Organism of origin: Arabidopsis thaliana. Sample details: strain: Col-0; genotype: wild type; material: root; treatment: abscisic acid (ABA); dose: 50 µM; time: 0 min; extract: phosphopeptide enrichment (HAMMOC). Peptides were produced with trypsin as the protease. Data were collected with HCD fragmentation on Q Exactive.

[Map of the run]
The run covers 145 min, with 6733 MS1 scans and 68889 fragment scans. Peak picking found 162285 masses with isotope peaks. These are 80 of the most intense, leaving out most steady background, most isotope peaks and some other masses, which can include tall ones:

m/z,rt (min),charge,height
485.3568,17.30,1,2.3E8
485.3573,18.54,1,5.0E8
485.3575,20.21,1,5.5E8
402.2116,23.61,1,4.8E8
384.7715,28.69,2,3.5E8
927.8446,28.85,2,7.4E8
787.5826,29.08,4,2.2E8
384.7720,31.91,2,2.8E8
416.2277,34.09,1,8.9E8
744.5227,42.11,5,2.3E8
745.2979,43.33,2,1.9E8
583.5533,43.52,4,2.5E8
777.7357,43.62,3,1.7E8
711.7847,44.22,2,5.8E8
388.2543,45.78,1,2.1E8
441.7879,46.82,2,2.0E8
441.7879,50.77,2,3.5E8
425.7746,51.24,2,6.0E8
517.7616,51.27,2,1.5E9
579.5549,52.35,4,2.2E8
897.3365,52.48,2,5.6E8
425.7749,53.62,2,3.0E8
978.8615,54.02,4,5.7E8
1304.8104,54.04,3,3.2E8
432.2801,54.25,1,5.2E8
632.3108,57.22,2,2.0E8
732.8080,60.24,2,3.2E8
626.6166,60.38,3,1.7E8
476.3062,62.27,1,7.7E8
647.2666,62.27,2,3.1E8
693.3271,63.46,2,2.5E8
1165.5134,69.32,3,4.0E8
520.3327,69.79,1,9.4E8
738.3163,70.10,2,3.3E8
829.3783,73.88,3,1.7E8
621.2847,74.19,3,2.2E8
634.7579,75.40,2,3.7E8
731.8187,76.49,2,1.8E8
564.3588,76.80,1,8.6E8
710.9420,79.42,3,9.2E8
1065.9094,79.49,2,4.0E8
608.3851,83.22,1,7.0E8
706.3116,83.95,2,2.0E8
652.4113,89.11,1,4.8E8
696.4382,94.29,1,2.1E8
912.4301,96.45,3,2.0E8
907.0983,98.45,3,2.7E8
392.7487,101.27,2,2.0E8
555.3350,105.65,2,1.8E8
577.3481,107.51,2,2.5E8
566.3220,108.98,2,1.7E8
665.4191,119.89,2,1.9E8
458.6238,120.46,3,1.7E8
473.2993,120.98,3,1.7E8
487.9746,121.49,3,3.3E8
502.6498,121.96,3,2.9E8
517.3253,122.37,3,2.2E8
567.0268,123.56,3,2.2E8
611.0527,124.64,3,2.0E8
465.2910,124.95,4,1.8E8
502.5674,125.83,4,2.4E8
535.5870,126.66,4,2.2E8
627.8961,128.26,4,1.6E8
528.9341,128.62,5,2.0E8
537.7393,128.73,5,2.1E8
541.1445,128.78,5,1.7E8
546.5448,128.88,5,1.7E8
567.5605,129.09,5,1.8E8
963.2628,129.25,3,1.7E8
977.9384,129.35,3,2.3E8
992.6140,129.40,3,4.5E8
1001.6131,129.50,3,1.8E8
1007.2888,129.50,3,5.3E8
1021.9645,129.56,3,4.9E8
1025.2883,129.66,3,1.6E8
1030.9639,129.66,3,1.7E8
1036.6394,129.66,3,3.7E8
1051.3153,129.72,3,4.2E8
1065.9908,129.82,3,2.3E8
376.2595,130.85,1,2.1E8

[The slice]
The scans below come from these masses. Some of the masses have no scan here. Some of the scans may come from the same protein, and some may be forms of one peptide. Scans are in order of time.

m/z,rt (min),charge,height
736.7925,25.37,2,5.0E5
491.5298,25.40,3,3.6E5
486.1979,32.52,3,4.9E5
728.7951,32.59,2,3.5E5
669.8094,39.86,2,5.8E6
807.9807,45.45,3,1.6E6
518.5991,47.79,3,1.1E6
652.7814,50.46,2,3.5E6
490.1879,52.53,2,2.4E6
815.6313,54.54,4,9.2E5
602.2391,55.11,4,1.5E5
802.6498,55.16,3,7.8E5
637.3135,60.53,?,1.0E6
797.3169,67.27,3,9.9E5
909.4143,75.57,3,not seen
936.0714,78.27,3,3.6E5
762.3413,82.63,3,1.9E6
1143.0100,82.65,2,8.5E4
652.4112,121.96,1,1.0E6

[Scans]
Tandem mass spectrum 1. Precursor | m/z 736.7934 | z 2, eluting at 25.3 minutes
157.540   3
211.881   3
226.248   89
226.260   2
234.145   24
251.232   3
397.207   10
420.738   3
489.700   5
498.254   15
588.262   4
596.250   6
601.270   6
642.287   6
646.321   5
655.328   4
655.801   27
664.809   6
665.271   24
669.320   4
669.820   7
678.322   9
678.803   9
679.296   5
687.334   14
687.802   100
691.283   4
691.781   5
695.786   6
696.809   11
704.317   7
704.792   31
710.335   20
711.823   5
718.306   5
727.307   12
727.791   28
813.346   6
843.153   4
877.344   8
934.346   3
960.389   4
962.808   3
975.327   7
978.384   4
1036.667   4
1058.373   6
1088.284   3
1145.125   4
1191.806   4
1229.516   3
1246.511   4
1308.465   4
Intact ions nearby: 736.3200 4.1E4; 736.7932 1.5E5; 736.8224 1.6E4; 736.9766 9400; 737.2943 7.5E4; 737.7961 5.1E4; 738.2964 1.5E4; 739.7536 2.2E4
Matched peaks: 234.15 -> y2; 397.21 -> y3; 489.70 -> b8-H3PO4++; 498.25 -> y4; 596.25 -> b4; 665.27 -> b5-H3PO4; 687.80 -> precursor-H3PO4++; 704.79 -> precursor-CH4SO++; 710.34 -> y6; 727.79 -> precursor-H2O++; 975.33 -> b7; 1058.37 -> b8-H2O; 1308.47 -> b10-H2O
Candidates, best first: {"M[Oxidation]RYES[Phospho]PDTYSK": "confident"}

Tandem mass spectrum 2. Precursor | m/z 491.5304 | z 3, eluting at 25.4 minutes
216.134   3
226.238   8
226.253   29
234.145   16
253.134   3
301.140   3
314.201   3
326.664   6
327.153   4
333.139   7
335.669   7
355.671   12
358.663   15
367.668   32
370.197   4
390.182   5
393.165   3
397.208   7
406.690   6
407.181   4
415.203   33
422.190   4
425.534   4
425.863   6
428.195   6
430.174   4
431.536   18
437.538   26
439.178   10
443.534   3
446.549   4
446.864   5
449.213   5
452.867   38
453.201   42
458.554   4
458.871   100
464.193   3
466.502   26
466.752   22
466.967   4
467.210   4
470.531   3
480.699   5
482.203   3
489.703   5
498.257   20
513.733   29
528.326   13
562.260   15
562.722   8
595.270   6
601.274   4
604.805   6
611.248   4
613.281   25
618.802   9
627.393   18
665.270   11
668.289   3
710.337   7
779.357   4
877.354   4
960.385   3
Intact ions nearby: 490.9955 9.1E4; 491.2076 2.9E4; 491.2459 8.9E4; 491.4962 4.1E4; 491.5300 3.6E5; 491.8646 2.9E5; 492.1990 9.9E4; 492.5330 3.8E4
The same neutral mass as scan 1, at another charge and at about the same time. Shared peaks include scan 1's y2, y3, y4 and y6.
Matched peaks: 216.13 -> y2-H2O; 234.15 -> y2; 333.14 -> b5-H3PO4++; 355.67 -> y6++; 390.18 -> y7-H3PO4++; 397.21 -> y3; 439.18 -> y7++; 449.21 -> RYE internal; 458.87 -> precursor-H3PO4+++; 467.21 -> b3; 489.70 -> b8-H3PO4++; 498.26 -> y4; 595.27 -> y5-H2O; 613.28 -> y5; 665.27 -> b5-H3PO4; 710.34 -> y6; 779.36 -> y7-H3PO4; 877.35 -> b7-H3PO4
Candidates, best first: {"M[Oxidation]RYES[Phospho]PDTYSK": "confident"}

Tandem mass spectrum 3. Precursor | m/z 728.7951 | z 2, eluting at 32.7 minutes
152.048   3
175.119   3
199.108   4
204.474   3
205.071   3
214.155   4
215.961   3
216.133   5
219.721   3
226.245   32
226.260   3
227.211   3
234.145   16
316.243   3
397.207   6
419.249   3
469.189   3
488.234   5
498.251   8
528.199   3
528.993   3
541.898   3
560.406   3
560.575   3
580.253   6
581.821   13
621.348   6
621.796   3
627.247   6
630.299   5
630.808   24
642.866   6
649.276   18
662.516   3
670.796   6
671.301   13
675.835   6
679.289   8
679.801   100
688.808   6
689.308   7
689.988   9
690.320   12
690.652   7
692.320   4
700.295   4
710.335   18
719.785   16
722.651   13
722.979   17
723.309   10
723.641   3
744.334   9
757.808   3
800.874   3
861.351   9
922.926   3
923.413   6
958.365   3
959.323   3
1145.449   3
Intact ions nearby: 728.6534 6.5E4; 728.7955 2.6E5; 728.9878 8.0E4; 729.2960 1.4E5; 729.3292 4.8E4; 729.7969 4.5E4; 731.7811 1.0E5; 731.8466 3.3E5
Relative to scan 2, this peptide measures about 15.99 Da lighter. Shared peaks include that scan's y2, y3, y4 and y6.
Matched peaks: 216.13 -> y2-H2O; 234.15 -> y2; 397.21 -> y3; 498.25 -> y4; 580.25 -> b4; 649.28 -> b5-H3PO4; 679.80 -> precursor-H3PO4++; 692.32 -> y6-H2O; 710.34 -> y6; 719.79 -> precursor-H2O++; 861.35 -> b7-H3PO4; 959.32 -> b7
Candidates, best first: {"MRYES[Phospho]PDTYSK": "confident"}

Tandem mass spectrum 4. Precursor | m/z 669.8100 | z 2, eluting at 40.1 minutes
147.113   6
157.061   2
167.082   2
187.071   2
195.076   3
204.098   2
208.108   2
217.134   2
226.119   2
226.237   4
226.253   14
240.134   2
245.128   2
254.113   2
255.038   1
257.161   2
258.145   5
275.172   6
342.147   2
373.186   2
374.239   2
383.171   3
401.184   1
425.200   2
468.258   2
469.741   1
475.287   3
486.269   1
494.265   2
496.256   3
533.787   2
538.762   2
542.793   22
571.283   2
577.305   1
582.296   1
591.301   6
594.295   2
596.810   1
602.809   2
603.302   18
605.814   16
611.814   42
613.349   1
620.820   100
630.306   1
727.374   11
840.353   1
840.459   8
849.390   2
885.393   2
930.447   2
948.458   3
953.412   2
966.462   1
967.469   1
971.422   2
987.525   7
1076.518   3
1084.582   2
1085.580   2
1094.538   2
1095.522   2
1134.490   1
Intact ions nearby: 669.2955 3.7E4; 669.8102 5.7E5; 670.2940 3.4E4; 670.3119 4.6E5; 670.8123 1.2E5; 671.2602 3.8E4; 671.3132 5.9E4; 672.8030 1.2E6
Matched peaks: 147.11 -> y1; 157.06 -> b2-H3PO4; 217.13 -> PF-CO internal; 245.13 -> PF internal; 254.11 -> b3-H3PO4; 255.04 -> b2; 257.16 -> y2-H2O; 258.15 -> y2-NH3; 275.17 -> y2; 374.24 -> y3; 401.18 -> b4-H3PO4; 475.29 -> y4; 494.27 -> y8++; 533.79 -> y9-H2O++; 542.79 -> y9++; 577.31 -> y10-H3PO4++; 620.82 -> precursor-H3PO4++; 727.37 -> y6; 840.46 -> y7; 966.46 -> b9-H3PO4; 967.47 -> b9-H3PO4 isotope; 987.53 -> y8; 1084.58 -> y9; 1085.58 -> y9 isotope
Candidates, best first: {"SS[Phospho]PFIDHTVQK": "probable"}

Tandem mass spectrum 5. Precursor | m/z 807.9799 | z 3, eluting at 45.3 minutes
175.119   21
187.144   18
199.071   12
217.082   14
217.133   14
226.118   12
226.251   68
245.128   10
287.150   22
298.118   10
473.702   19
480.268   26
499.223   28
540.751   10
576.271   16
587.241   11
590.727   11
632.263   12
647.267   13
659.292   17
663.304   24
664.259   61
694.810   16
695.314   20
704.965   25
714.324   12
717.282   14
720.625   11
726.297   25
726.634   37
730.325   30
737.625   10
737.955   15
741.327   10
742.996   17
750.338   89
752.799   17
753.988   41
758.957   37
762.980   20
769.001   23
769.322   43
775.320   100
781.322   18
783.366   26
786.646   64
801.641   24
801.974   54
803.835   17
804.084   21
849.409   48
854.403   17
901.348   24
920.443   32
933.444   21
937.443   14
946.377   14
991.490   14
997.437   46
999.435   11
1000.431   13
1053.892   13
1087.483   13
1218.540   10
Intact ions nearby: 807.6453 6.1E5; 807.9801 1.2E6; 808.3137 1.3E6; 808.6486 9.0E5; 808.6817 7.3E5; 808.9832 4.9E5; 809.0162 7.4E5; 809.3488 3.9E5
Matched peaks: 175.12 -> y1; 217.13 -> a2; 245.13 -> b2; 499.22 -> y9++; 664.26 -> b11-H3PO4++; 714.32 -> y6; 758.96 -> y19+++; 775.32 -> precursor-H3PO4+++; 786.65 -> precursor-CH4SO+++; 801.97 -> precursor-H2O+++; 901.35 -> b7; 933.44 -> y9-CH4SO; 997.44 -> y9
Candidates, best first: {"FPQDM[Oxidation]HEYHGS[Phospho]PGEM[Oxidation]GTSFR": "probable"}

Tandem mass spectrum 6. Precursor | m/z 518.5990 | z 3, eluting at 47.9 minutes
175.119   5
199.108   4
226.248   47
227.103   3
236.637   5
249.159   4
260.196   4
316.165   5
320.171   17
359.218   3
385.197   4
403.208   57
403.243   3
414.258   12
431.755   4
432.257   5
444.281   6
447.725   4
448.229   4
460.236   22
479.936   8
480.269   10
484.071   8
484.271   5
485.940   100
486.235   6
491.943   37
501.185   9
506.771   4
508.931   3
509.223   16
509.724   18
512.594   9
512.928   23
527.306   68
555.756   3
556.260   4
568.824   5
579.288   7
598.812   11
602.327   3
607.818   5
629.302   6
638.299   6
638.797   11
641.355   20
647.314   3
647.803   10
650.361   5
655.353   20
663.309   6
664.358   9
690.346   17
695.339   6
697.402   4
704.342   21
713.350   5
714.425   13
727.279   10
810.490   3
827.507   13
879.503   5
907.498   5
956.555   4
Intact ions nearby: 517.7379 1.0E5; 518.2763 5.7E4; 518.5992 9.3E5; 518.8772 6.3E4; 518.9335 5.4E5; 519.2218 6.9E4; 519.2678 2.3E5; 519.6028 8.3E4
Matched peaks: 199.11 -> PE-CO internal; 227.10 -> PE internal; 260.20 -> y2; 320.17 -> b2; 403.21 -> b3-H3PO4; 414.26 -> y7++; 444.28 -> y4; 485.94 -> precursor-H3PO4+++; 501.19 -> b3; 506.77 -> b8-H3PO4++; 512.59 -> precursor-H2O+++; 512.93 -> precursor-NH3+++; 527.31 -> y9++; 555.76 -> b8++; 556.26 -> b8++ isotope; 568.82 -> y10-H3PO4++; 598.81 -> b10-H3PO4++; 629.30 -> b5-H3PO4; 638.80 -> b10-H2O++; 647.80 -> b10++; 650.36 -> y11-H3PO4++; 655.35 -> b11-H3PO4++; 695.34 -> b11-H2O++; 697.40 -> y6-NH3; 704.34 -> b11++; 714.43 -> y6; 727.28 -> b5; 810.49 -> y7-NH3; 827.51 -> y7; 956.56 -> y8
Candidates, best first: {"RYT[Phospho]PELNRPSLK": "confident"}

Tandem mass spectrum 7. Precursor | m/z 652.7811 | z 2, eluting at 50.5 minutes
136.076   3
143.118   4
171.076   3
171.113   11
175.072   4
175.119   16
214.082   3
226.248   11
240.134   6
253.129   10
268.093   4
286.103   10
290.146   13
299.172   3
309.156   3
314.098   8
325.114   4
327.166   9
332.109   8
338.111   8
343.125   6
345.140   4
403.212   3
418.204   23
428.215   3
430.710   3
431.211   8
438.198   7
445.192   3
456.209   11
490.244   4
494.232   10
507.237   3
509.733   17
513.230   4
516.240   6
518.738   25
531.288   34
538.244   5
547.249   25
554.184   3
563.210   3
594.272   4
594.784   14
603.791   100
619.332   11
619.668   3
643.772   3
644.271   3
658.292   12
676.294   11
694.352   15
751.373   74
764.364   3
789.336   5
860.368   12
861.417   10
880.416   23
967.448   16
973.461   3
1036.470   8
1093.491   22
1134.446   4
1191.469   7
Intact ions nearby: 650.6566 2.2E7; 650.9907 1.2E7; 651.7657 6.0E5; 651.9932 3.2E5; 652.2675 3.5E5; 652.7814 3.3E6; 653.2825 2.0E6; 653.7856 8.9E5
Matched peaks: 136.08 -> imm(Y); 143.12 -> a2; 171.11 -> b2; 175.12 -> y1; 240.13 -> b3-H3PO4; 290.15 -> y2; 327.17 -> b4-H3PO4; 338.11 -> b3; 418.20 -> y3; 456.21 -> b5-H3PO4; 513.23 -> b6-H3PO4; 518.74 -> y9-H3PO4++; 531.29 -> y4; 547.25 -> y10-H3PO4++; 554.18 -> b5; 603.79 -> precursor-H3PO4++; 643.77 -> precursor-H2O++; 644.27 -> precursor-NH3++; 676.29 -> b7-H3PO4; 694.35 -> y5; 751.37 -> y6; 880.42 -> y7; 967.45 -> y8; 1036.47 -> y9-H3PO4; 1093.49 -> y10-H3PO4; 1134.45 -> y9; 1191.47 -> y10
Candidates, best first: {"LGS[Phospho]SEGYLQDR": "confident"}

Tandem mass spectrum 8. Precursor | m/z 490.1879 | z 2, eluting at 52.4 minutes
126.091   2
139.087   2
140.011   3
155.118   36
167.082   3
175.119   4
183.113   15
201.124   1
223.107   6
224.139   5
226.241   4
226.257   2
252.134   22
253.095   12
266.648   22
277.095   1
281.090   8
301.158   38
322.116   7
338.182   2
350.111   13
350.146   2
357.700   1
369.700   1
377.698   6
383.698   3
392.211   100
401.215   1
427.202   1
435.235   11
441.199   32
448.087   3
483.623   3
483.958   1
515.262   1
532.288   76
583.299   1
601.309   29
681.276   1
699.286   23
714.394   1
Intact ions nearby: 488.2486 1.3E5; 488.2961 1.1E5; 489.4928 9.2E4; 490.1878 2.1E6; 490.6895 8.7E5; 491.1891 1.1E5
Matched peaks: 140.01 -> a1; 175.12 -> y1; 183.11 -> b2-H3PO4; 253.10 -> a2; 266.65 -> y4++; 281.09 -> b2; 301.16 -> y5-H3PO4++; 338.18 -> y2; 350.11 -> b3-H3PO4; 350.15 -> y5++; 357.70 -> y6-H3PO4++; 435.24 -> y3; 441.20 -> precursor-H3PO4++; 448.09 -> b3; 515.26 -> y4-NH3; 532.29 -> y4; 601.31 -> y5-H3PO4; 681.28 -> y5-H2O; 699.29 -> y5; 714.39 -> y6-H3PO4
Candidates, best first: {"S[Phospho]LS[Phospho]PPYR": "confident"}

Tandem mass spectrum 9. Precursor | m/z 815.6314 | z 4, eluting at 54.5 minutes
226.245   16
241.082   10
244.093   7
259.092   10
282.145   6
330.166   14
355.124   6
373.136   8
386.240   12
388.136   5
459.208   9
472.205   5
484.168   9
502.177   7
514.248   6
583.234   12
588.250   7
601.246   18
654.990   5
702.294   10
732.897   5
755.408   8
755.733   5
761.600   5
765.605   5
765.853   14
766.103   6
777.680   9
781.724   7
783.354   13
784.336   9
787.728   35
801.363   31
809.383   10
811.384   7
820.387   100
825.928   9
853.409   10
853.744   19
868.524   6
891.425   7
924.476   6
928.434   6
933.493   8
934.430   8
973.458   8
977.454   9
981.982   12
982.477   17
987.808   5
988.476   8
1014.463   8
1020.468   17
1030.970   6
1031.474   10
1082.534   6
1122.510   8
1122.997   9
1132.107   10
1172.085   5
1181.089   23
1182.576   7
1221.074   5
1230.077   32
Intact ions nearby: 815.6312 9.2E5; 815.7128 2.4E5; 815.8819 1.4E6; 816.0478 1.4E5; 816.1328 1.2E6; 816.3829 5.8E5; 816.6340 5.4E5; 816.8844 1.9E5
Matched peaks: 241.08 -> EE-H2O internal; 244.09 -> EN internal; 259.09 -> EE internal; 330.17 -> b3; 355.12 -> EEN-H2O internal; 373.14 -> EEN internal; 386.24 -> y4; 388.14 -> EEE internal; 459.21 -> b4; 472.21 -> EENV internal; 502.18 -> EEEN internal; 514.25 -> PTTVD internal; 588.25 -> b5; 702.29 -> b6; 732.90 -> y13++; 765.61 -> y28++++; 765.85 -> y28++++ isotope; 766.10 -> y28++++ 2nd isotope; 783.35 -> b7-H2O; 784.34 -> b7-NH3; 801.36 -> b7; 820.39 -> y23+++; 825.93 -> y15++; 853.41 -> y24+++; 853.74 -> y24+++ isotope; 868.52 -> y8; 891.43 -> y25+++; 924.48 -> y18-H3PO4++; 934.43 -> y26+++; 973.46 -> y18++; 977.45 -> y27+++; 981.98 -> y19-H3PO4++; 982.48 -> y19-H3PO4++ isotope; 1020.47 -> y28+++; 1030.97 -> y19++; 1031.47 -> y19++ isotope; 1122.51 -> y21-NH3++; 1181.09 -> y23-H3PO4++; 1221.07 -> y23-H2O++; 1230.08 -> y23++
Candidates, best first: {"SIEEENVPTTVDS[Phospho]GAADTTVKS[Phospho]PEKKPAAK": "possible", "SIEEENVPTTVDS[Phospho]GAADT[Phospho]TVKSPEKKPAAK": "unlikely", "SIEEENVPTTVDS[Phospho]GAADTT[Phospho]VKSPEKKPAAK": "unlikely"}
These differ only in where the modification sits.

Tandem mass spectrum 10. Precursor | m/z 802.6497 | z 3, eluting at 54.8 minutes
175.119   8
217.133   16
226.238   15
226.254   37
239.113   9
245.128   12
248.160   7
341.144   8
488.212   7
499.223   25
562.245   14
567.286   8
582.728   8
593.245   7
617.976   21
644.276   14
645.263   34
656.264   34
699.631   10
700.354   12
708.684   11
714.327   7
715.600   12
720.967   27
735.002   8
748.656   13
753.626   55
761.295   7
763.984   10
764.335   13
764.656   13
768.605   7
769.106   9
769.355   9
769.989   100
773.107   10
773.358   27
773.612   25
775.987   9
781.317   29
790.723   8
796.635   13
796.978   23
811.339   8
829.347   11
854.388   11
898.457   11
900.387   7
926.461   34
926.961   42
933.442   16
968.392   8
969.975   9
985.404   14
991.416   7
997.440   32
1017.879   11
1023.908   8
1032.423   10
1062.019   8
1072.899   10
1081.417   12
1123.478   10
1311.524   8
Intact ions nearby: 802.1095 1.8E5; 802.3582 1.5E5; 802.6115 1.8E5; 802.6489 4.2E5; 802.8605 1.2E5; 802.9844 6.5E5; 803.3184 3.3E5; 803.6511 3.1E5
Relative to scan 5, the neutral mass is about 15.99 Da lighter. Recurring here: scan 5's b2, y1, y6, y9 and y9++. Moved by the same mass, divided by the ion's charge: that scan's y19+++ to 753.63.
Matched peaks: 175.12 -> y1; 217.13 -> a2; 245.13 -> b2; 341.14 -> PQD internal; 488.21 -> b4; 499.22 -> y9++; 562.25 -> y11-H3PO4++; 567.29 -> y5; 582.73 -> y10++; 593.25 -> b9++; 656.26 -> b11-H3PO4++; 714.33 -> y6; 753.63 -> y19+++; 761.30 -> y13++; 769.99 -> precursor-H3PO4+++; 781.32 -> precursor-CH4SO+++; 796.64 -> precursor-H2O+++; 796.98 -> precursor-NH3+++; 900.39 -> y8; 933.44 -> y9-CH4SO; 968.39 -> y17-H3PO4++; 997.44 -> y9; 1032.42 -> y18-H3PO4++; 1072.90 -> y18-NH3++; 1081.42 -> y18++; 1123.48 -> y11-H3PO4; 1311.52 -> b11-H3PO4
Candidates, best first: {"FPQDMHEYHGS[Phospho]PGEM[Oxidation]GTSFR": "confident"}

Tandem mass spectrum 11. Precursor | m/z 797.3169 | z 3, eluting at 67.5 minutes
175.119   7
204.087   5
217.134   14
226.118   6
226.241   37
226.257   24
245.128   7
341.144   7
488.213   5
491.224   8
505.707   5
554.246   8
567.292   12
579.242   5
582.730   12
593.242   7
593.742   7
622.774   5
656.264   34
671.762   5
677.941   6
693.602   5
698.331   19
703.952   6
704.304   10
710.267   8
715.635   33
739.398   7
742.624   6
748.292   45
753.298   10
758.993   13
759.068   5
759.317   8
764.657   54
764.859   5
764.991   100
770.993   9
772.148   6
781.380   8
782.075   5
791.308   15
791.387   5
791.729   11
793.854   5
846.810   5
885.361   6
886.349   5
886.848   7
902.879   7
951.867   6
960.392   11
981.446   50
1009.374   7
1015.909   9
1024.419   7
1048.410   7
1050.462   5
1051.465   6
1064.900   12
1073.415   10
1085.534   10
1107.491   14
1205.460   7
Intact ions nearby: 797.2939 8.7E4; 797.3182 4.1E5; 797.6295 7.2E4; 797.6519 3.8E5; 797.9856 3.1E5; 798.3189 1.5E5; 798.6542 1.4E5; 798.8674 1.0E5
Relative to scan 10, this peptide measures about 16.00 Da lighter. The peaks in common include that scan's b2, b4, b9++, y1 and y5. Moved by the same mass, divided by the ion's charge: that scan's y6 to 698.33, y9 to 981.45, y9++ to 491.22, y13++ to 753.30, y18++ to 1073.42.
Matched peaks: 175.12 -> y1; 217.13 -> a2; 226.12 -> PQ internal; 245.13 -> b2; 341.14 -> PQD internal; 488.21 -> b4; 491.22 -> y9++; 554.25 -> y11-H3PO4++; 567.29 -> y5; 593.24 -> b9++; 593.74 -> b9++ isotope; 622.77 -> y12-H3PO4++; 656.26 -> b11-H3PO4++; 671.76 -> y12++; 698.33 -> y6; 704.30 -> y13-H3PO4++; 748.29 -> y19+++; 753.30 -> y13++; 764.66 -> precursor-H3PO4+++; 764.99 -> precursor-H3PO4+++ isotope; 791.31 -> precursor-H2O+++; 846.81 -> b14++; 885.36 -> b7; 886.35 -> y15++; 886.85 -> y15++ isotope; 902.88 -> y16-H3PO4++; 951.87 -> y16++; 960.39 -> y17-H3PO4++; 981.45 -> y9; 1009.37 -> y17++; 1024.42 -> y18-H3PO4++; 1048.41 -> b8; 1050.46 -> y10-H3PO4; 1051.47 -> y10-H3PO4 isotope; 1064.90 -> y18-NH3++; 1073.42 -> y18++; 1107.49 -> y11-H3PO4; 1205.46 -> y11
Candidates, best first: {"FPQDMHEYHGS[Phospho]PGEMGTSFR": "confident"}

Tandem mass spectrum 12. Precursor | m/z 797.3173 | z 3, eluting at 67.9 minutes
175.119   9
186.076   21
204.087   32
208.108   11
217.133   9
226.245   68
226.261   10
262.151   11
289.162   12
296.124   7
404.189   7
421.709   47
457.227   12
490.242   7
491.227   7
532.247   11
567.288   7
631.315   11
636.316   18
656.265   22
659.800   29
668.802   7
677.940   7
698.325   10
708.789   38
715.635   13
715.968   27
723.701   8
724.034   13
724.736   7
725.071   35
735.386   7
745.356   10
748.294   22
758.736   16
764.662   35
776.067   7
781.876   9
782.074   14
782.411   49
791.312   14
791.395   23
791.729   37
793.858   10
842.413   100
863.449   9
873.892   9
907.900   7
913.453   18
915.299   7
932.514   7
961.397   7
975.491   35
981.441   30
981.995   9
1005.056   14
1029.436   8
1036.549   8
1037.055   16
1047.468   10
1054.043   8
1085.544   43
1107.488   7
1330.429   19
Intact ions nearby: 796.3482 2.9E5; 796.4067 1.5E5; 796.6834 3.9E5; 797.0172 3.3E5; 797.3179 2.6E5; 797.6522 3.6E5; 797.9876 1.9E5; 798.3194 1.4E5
The same precursor as scan 11 and at about the same time. Recurring here: that scan's y1, y5, y6, y9, y9++ and y19+++.
Matched peaks: 175.12 -> y1; 217.13 -> a2; 491.23 -> y9++; 567.29 -> y5; 656.27 -> b11-H3PO4++; 698.33 -> y6; 748.29 -> y19+++; 764.66 -> precursor-H3PO4+++; 791.31 -> precursor-H2O+++; 981.44 -> y9; 1107.49 -> y11-H3PO4
Candidates, best first: {"FPQDMHEYHGS[Phospho]PGEMGTSFR": "probable"}

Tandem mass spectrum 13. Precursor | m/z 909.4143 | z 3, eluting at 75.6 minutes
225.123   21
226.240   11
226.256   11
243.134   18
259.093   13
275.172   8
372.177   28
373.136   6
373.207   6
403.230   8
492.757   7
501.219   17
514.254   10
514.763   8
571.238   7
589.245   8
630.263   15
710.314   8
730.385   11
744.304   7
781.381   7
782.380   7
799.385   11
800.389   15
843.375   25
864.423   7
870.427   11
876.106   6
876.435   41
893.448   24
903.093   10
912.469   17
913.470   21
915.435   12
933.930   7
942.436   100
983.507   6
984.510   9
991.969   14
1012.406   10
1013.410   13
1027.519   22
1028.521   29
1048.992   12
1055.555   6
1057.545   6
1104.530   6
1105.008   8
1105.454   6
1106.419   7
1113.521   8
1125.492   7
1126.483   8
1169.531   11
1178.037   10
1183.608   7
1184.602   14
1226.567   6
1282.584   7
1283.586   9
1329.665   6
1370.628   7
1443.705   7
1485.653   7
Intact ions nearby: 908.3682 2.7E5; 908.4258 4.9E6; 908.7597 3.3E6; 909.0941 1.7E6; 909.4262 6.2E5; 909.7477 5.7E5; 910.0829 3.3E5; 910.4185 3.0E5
Matched peaks: 225.12 -> b2-H2O; 243.13 -> b2; 259.09 -> EE internal; 372.18 -> b3; 373.14 -> EEN internal; 373.21 -> y3; 501.22 -> b4; 514.25 -> PTTVD internal; 630.26 -> b5; 744.30 -> b6; 843.38 -> b7; 893.45 -> y18-H3PO4++; 933.93 -> y18-NH3++; 942.44 -> y18++; 991.97 -> y19++; 1048.99 -> y20++; 1057.55 -> y10-H3PO4; 1105.01 -> y21-NH3++; 1113.52 -> y21++; 1125.49 -> b10-NH3; 1169.53 -> y22-NH3++; 1178.04 -> y22++; 1226.57 -> y11; 1283.59 -> y12; 1370.63 -> y13; 1485.65 -> y14
Candidates, best first: {"[Acetyl]-SIEEENVPTTVDSGAADTTVKS[Phospho]PEK": "likely", "[Acetyl]-SIEEENVPTTVDSGAADT[Phospho]TVKSPEK": "unlikely", "[Acetyl]-SIEEENVPTTVDSGAADTT[Phospho]VKSPEK": "unlikely"}
These differ only in where the modification sits.

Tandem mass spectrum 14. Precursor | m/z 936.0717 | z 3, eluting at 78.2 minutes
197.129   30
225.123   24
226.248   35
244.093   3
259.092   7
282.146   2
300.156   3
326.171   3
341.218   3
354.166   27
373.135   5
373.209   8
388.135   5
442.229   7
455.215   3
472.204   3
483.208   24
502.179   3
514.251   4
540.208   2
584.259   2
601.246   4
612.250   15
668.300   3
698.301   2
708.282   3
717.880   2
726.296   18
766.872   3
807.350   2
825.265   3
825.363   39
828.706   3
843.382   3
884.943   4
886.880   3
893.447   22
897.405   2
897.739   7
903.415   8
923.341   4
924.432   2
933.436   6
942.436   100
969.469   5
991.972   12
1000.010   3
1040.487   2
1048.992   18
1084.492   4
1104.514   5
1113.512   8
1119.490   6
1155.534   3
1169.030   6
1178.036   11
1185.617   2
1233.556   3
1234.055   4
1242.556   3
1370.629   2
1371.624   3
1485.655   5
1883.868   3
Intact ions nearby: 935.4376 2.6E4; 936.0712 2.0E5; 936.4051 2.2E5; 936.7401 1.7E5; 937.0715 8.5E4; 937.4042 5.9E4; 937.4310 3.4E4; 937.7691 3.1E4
Matched peaks: 197.13 -> VP internal; 225.12 -> b2-H3PO4; 244.09 -> EN internal; 259.09 -> EE internal; 282.15 -> PTT-H2O internal; 300.16 -> PTT internal; 354.17 -> b3-H3PO4; 373.14 -> EEN internal; 373.21 -> y3; 388.14 -> EEE internal; 442.23 -> y4-H3PO4; 472.20 -> EENV internal; 483.21 -> b4-H3PO4; 502.18 -> EEEN internal; 514.25 -> PTTVD internal; 540.21 -> y4; 612.25 -> b5-H3PO4; 668.30 -> y5; 726.30 -> b6-H3PO4; 825.36 -> b7-H3PO4; 828.71 -> y23+++; 843.38 -> y16++; 893.45 -> y18-H3PO4++; 903.42 -> precursor-H3PO4+++; 923.34 -> b7; 933.44 -> y18-H2O++; 942.44 -> y18++; 969.47 -> y8; 991.97 -> y19++; 1000.01 -> y20-H3PO4++; 1040.49 -> y20-NH3++; 1048.99 -> y20++; 1084.49 -> y9; 1104.51 -> y21-H2O++; 1113.51 -> y21++; 1155.53 -> y10; 1169.03 -> y22-H2O++; 1178.04 -> y22++; 1185.62 -> y12-H3PO4; 1233.56 -> y23-H2O++; 1234.06 -> y23-NH3++; 1242.56 -> y23++; 1370.63 -> y13; 1371.62 -> y13 isotope; 1485.66 -> y14; 1883.87 -> y18
Candidates, best first: {"[Acetyl]-S[Phospho]IEEENVPTTVDSGAADTTVKS[Phospho]PEK": "confident"}

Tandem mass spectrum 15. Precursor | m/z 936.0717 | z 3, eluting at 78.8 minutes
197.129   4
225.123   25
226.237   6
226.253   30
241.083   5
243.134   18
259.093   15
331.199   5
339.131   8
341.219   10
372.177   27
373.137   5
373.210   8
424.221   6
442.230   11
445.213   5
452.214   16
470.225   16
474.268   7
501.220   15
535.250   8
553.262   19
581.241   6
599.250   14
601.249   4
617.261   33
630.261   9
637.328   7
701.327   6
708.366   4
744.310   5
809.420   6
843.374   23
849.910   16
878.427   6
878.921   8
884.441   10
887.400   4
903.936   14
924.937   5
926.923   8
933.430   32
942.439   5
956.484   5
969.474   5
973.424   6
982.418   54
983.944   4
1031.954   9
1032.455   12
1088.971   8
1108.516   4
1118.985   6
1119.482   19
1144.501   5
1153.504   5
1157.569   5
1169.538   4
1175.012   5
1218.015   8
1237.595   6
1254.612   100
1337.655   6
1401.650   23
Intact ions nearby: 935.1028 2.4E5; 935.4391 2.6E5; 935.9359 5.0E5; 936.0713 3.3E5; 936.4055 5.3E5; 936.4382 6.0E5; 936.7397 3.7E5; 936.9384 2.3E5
Matched peaks: 225.12 -> b2-H2O; 243.13 -> b2; 372.18 -> b3; 373.14 -> EEN internal; 373.21 -> y3; 442.23 -> y4-H3PO4; 501.22 -> b4; 630.26 -> b5; 744.31 -> b6; 843.37 -> b7; 933.43 -> y18-H3PO4++; 969.47 -> y8; 973.42 -> y18-H2O++; 982.42 -> y18++; 1031.95 -> y19++; 1032.46 -> y19++ isotope; 1088.97 -> y20++; 1144.50 -> y21-H2O++; 1153.50 -> y21++; 1218.02 -> y22++
Candidates, best first: {"[Acetyl]-SIEEENVPTTVDS[Phospho]GAADTTVKS[Phospho]PEK": "possible", "[Acetyl]-SIEEENVPTTVDSGAADT[Phospho]TVKS[Phospho]PEK": "unlikely", "[Acetyl]-SIEEENVPTT[Phospho]VDSGAADTTVKS[Phospho]PEK": "unlikely", "[Acetyl]-SIEEENVPTTVDSGAADTT[Phospho]VKS[Phospho]PEK": "unlikely"}
These differ only in where the modification sits.

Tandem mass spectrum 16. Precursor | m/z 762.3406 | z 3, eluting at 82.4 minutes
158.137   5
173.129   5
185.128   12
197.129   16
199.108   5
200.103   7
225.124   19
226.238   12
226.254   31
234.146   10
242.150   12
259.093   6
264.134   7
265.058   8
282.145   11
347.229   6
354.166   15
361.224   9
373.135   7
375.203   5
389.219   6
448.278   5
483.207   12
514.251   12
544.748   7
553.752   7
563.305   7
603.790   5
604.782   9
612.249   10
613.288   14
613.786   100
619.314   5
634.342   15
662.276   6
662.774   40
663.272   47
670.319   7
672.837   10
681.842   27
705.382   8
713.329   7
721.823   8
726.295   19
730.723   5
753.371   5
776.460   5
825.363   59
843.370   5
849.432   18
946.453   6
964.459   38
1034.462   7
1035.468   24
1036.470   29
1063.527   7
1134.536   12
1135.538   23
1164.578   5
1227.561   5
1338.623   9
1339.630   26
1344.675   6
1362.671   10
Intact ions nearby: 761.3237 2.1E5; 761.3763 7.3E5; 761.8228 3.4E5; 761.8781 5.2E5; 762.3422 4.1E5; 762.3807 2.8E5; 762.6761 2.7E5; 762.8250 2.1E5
Compared with scan 14, this peptide measures about 521.19 Da lighter. Moved by the same mass: that scan's y8 to 448.28 (y4 here), y9 to 563.31 (y5 here), y10 to 634.34 (y6 here), y13 to 849.43 (y9 here), y14 to 964.46 (y10 here).
Matched peaks: 200.10 -> GAA internal; 225.12 -> b2-H3PO4; 347.23 -> y3; 354.17 -> b3-H3PO4; 373.14 -> EEN internal; 448.28 -> y4; 483.21 -> b4-H3PO4; 514.25 -> PTTVD internal; 563.31 -> y5; 612.25 -> b5-H3PO4; 634.34 -> y6; 672.84 -> y14-H2O++; 681.84 -> y14++; 705.38 -> y7; 726.30 -> b6-H3PO4; 825.36 -> b7-H3PO4; 849.43 -> y9; 946.45 -> y10-H2O; 964.46 -> y10; 1063.53 -> y11; 1164.58 -> y12; 1344.68 -> y14-H2O; 1362.67 -> y14
Candidates, best first: {"[Acetyl]-S[Phospho]IEEENVPTTVDSGAADTTVK": "confident"}

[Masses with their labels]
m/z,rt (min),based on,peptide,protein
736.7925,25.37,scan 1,M[Oxidation]RYES[Phospho]PDTYSK,ATSPEN2
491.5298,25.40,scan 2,M[Oxidation]RYES[Phospho]PDTYSK,ATSPEN2
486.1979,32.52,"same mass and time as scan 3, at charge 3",MRYES[Phospho]PDTYSK,ATSPEN2
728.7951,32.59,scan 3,MRYES[Phospho]PDTYSK,ATSPEN2
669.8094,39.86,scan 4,SS[Phospho]PFIDHTVQK,ATSPEN2
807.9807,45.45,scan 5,FPQDM[Oxidation]HEYHGS[Phospho]PGEM[Oxidation]GTSFR,ATSPEN2
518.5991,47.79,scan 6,RYT[Phospho]PELNRPSLK,ATSPEN2
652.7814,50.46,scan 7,LGS[Phospho]SEGYLQDR,ATSPEN2
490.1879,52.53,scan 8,S[Phospho]LS[Phospho]PPYR,ATSPEN2
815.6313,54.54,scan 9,SIEEENVPTTVDS[Phospho]GAADTTVKS[Phospho]PEKKPAAK (site uncertain),At2g30620
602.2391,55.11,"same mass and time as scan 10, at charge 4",FPQDMHEYHGS[Phospho]PGEM[Oxidation]GTSFR,ATSPEN2
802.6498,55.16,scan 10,FPQDMHEYHGS[Phospho]PGEM[Oxidation]GTSFR,ATSPEN2
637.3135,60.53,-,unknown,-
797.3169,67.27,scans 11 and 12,FPQDMHEYHGS[Phospho]PGEMGTSFR,ATSPEN2
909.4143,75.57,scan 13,[Acetyl]-SIEEENVPTTVDSGAADTTVKS[Phospho]PEK (site uncertain),At2g30620
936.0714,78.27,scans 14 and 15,[Acetyl]-S[Phospho]IEEENVPTTVDSGAADTTVKS[Phospho]PEK,At2g30620
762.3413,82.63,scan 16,[Acetyl]-S[Phospho]IEEENVPTTVDSGAADTTVK,At2g30620
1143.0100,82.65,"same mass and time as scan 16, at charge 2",[Acetyl]-S[Phospho]IEEENVPTTVDSGAADTTVK,At2g30620
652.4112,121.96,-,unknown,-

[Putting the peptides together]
- Scans 1, 2, 3, 4, 5, 6, 7, 8, 10, 11 and 12: 6 peptides of RNA recognition motif (RRM)-containing protein (ATSPEN2, F4JRD9). These scans cover residues 129-139, 239-245, 250-260, 313-332, 456-467 and 685-695 of its 823 residues.
- Scans 9, 13, 14 and 16: 3 peptides of Histone H1.2 (At2g30620, P26569). These scans cover residues 2-31 of its 273 residues. Scan 15 may belong here too.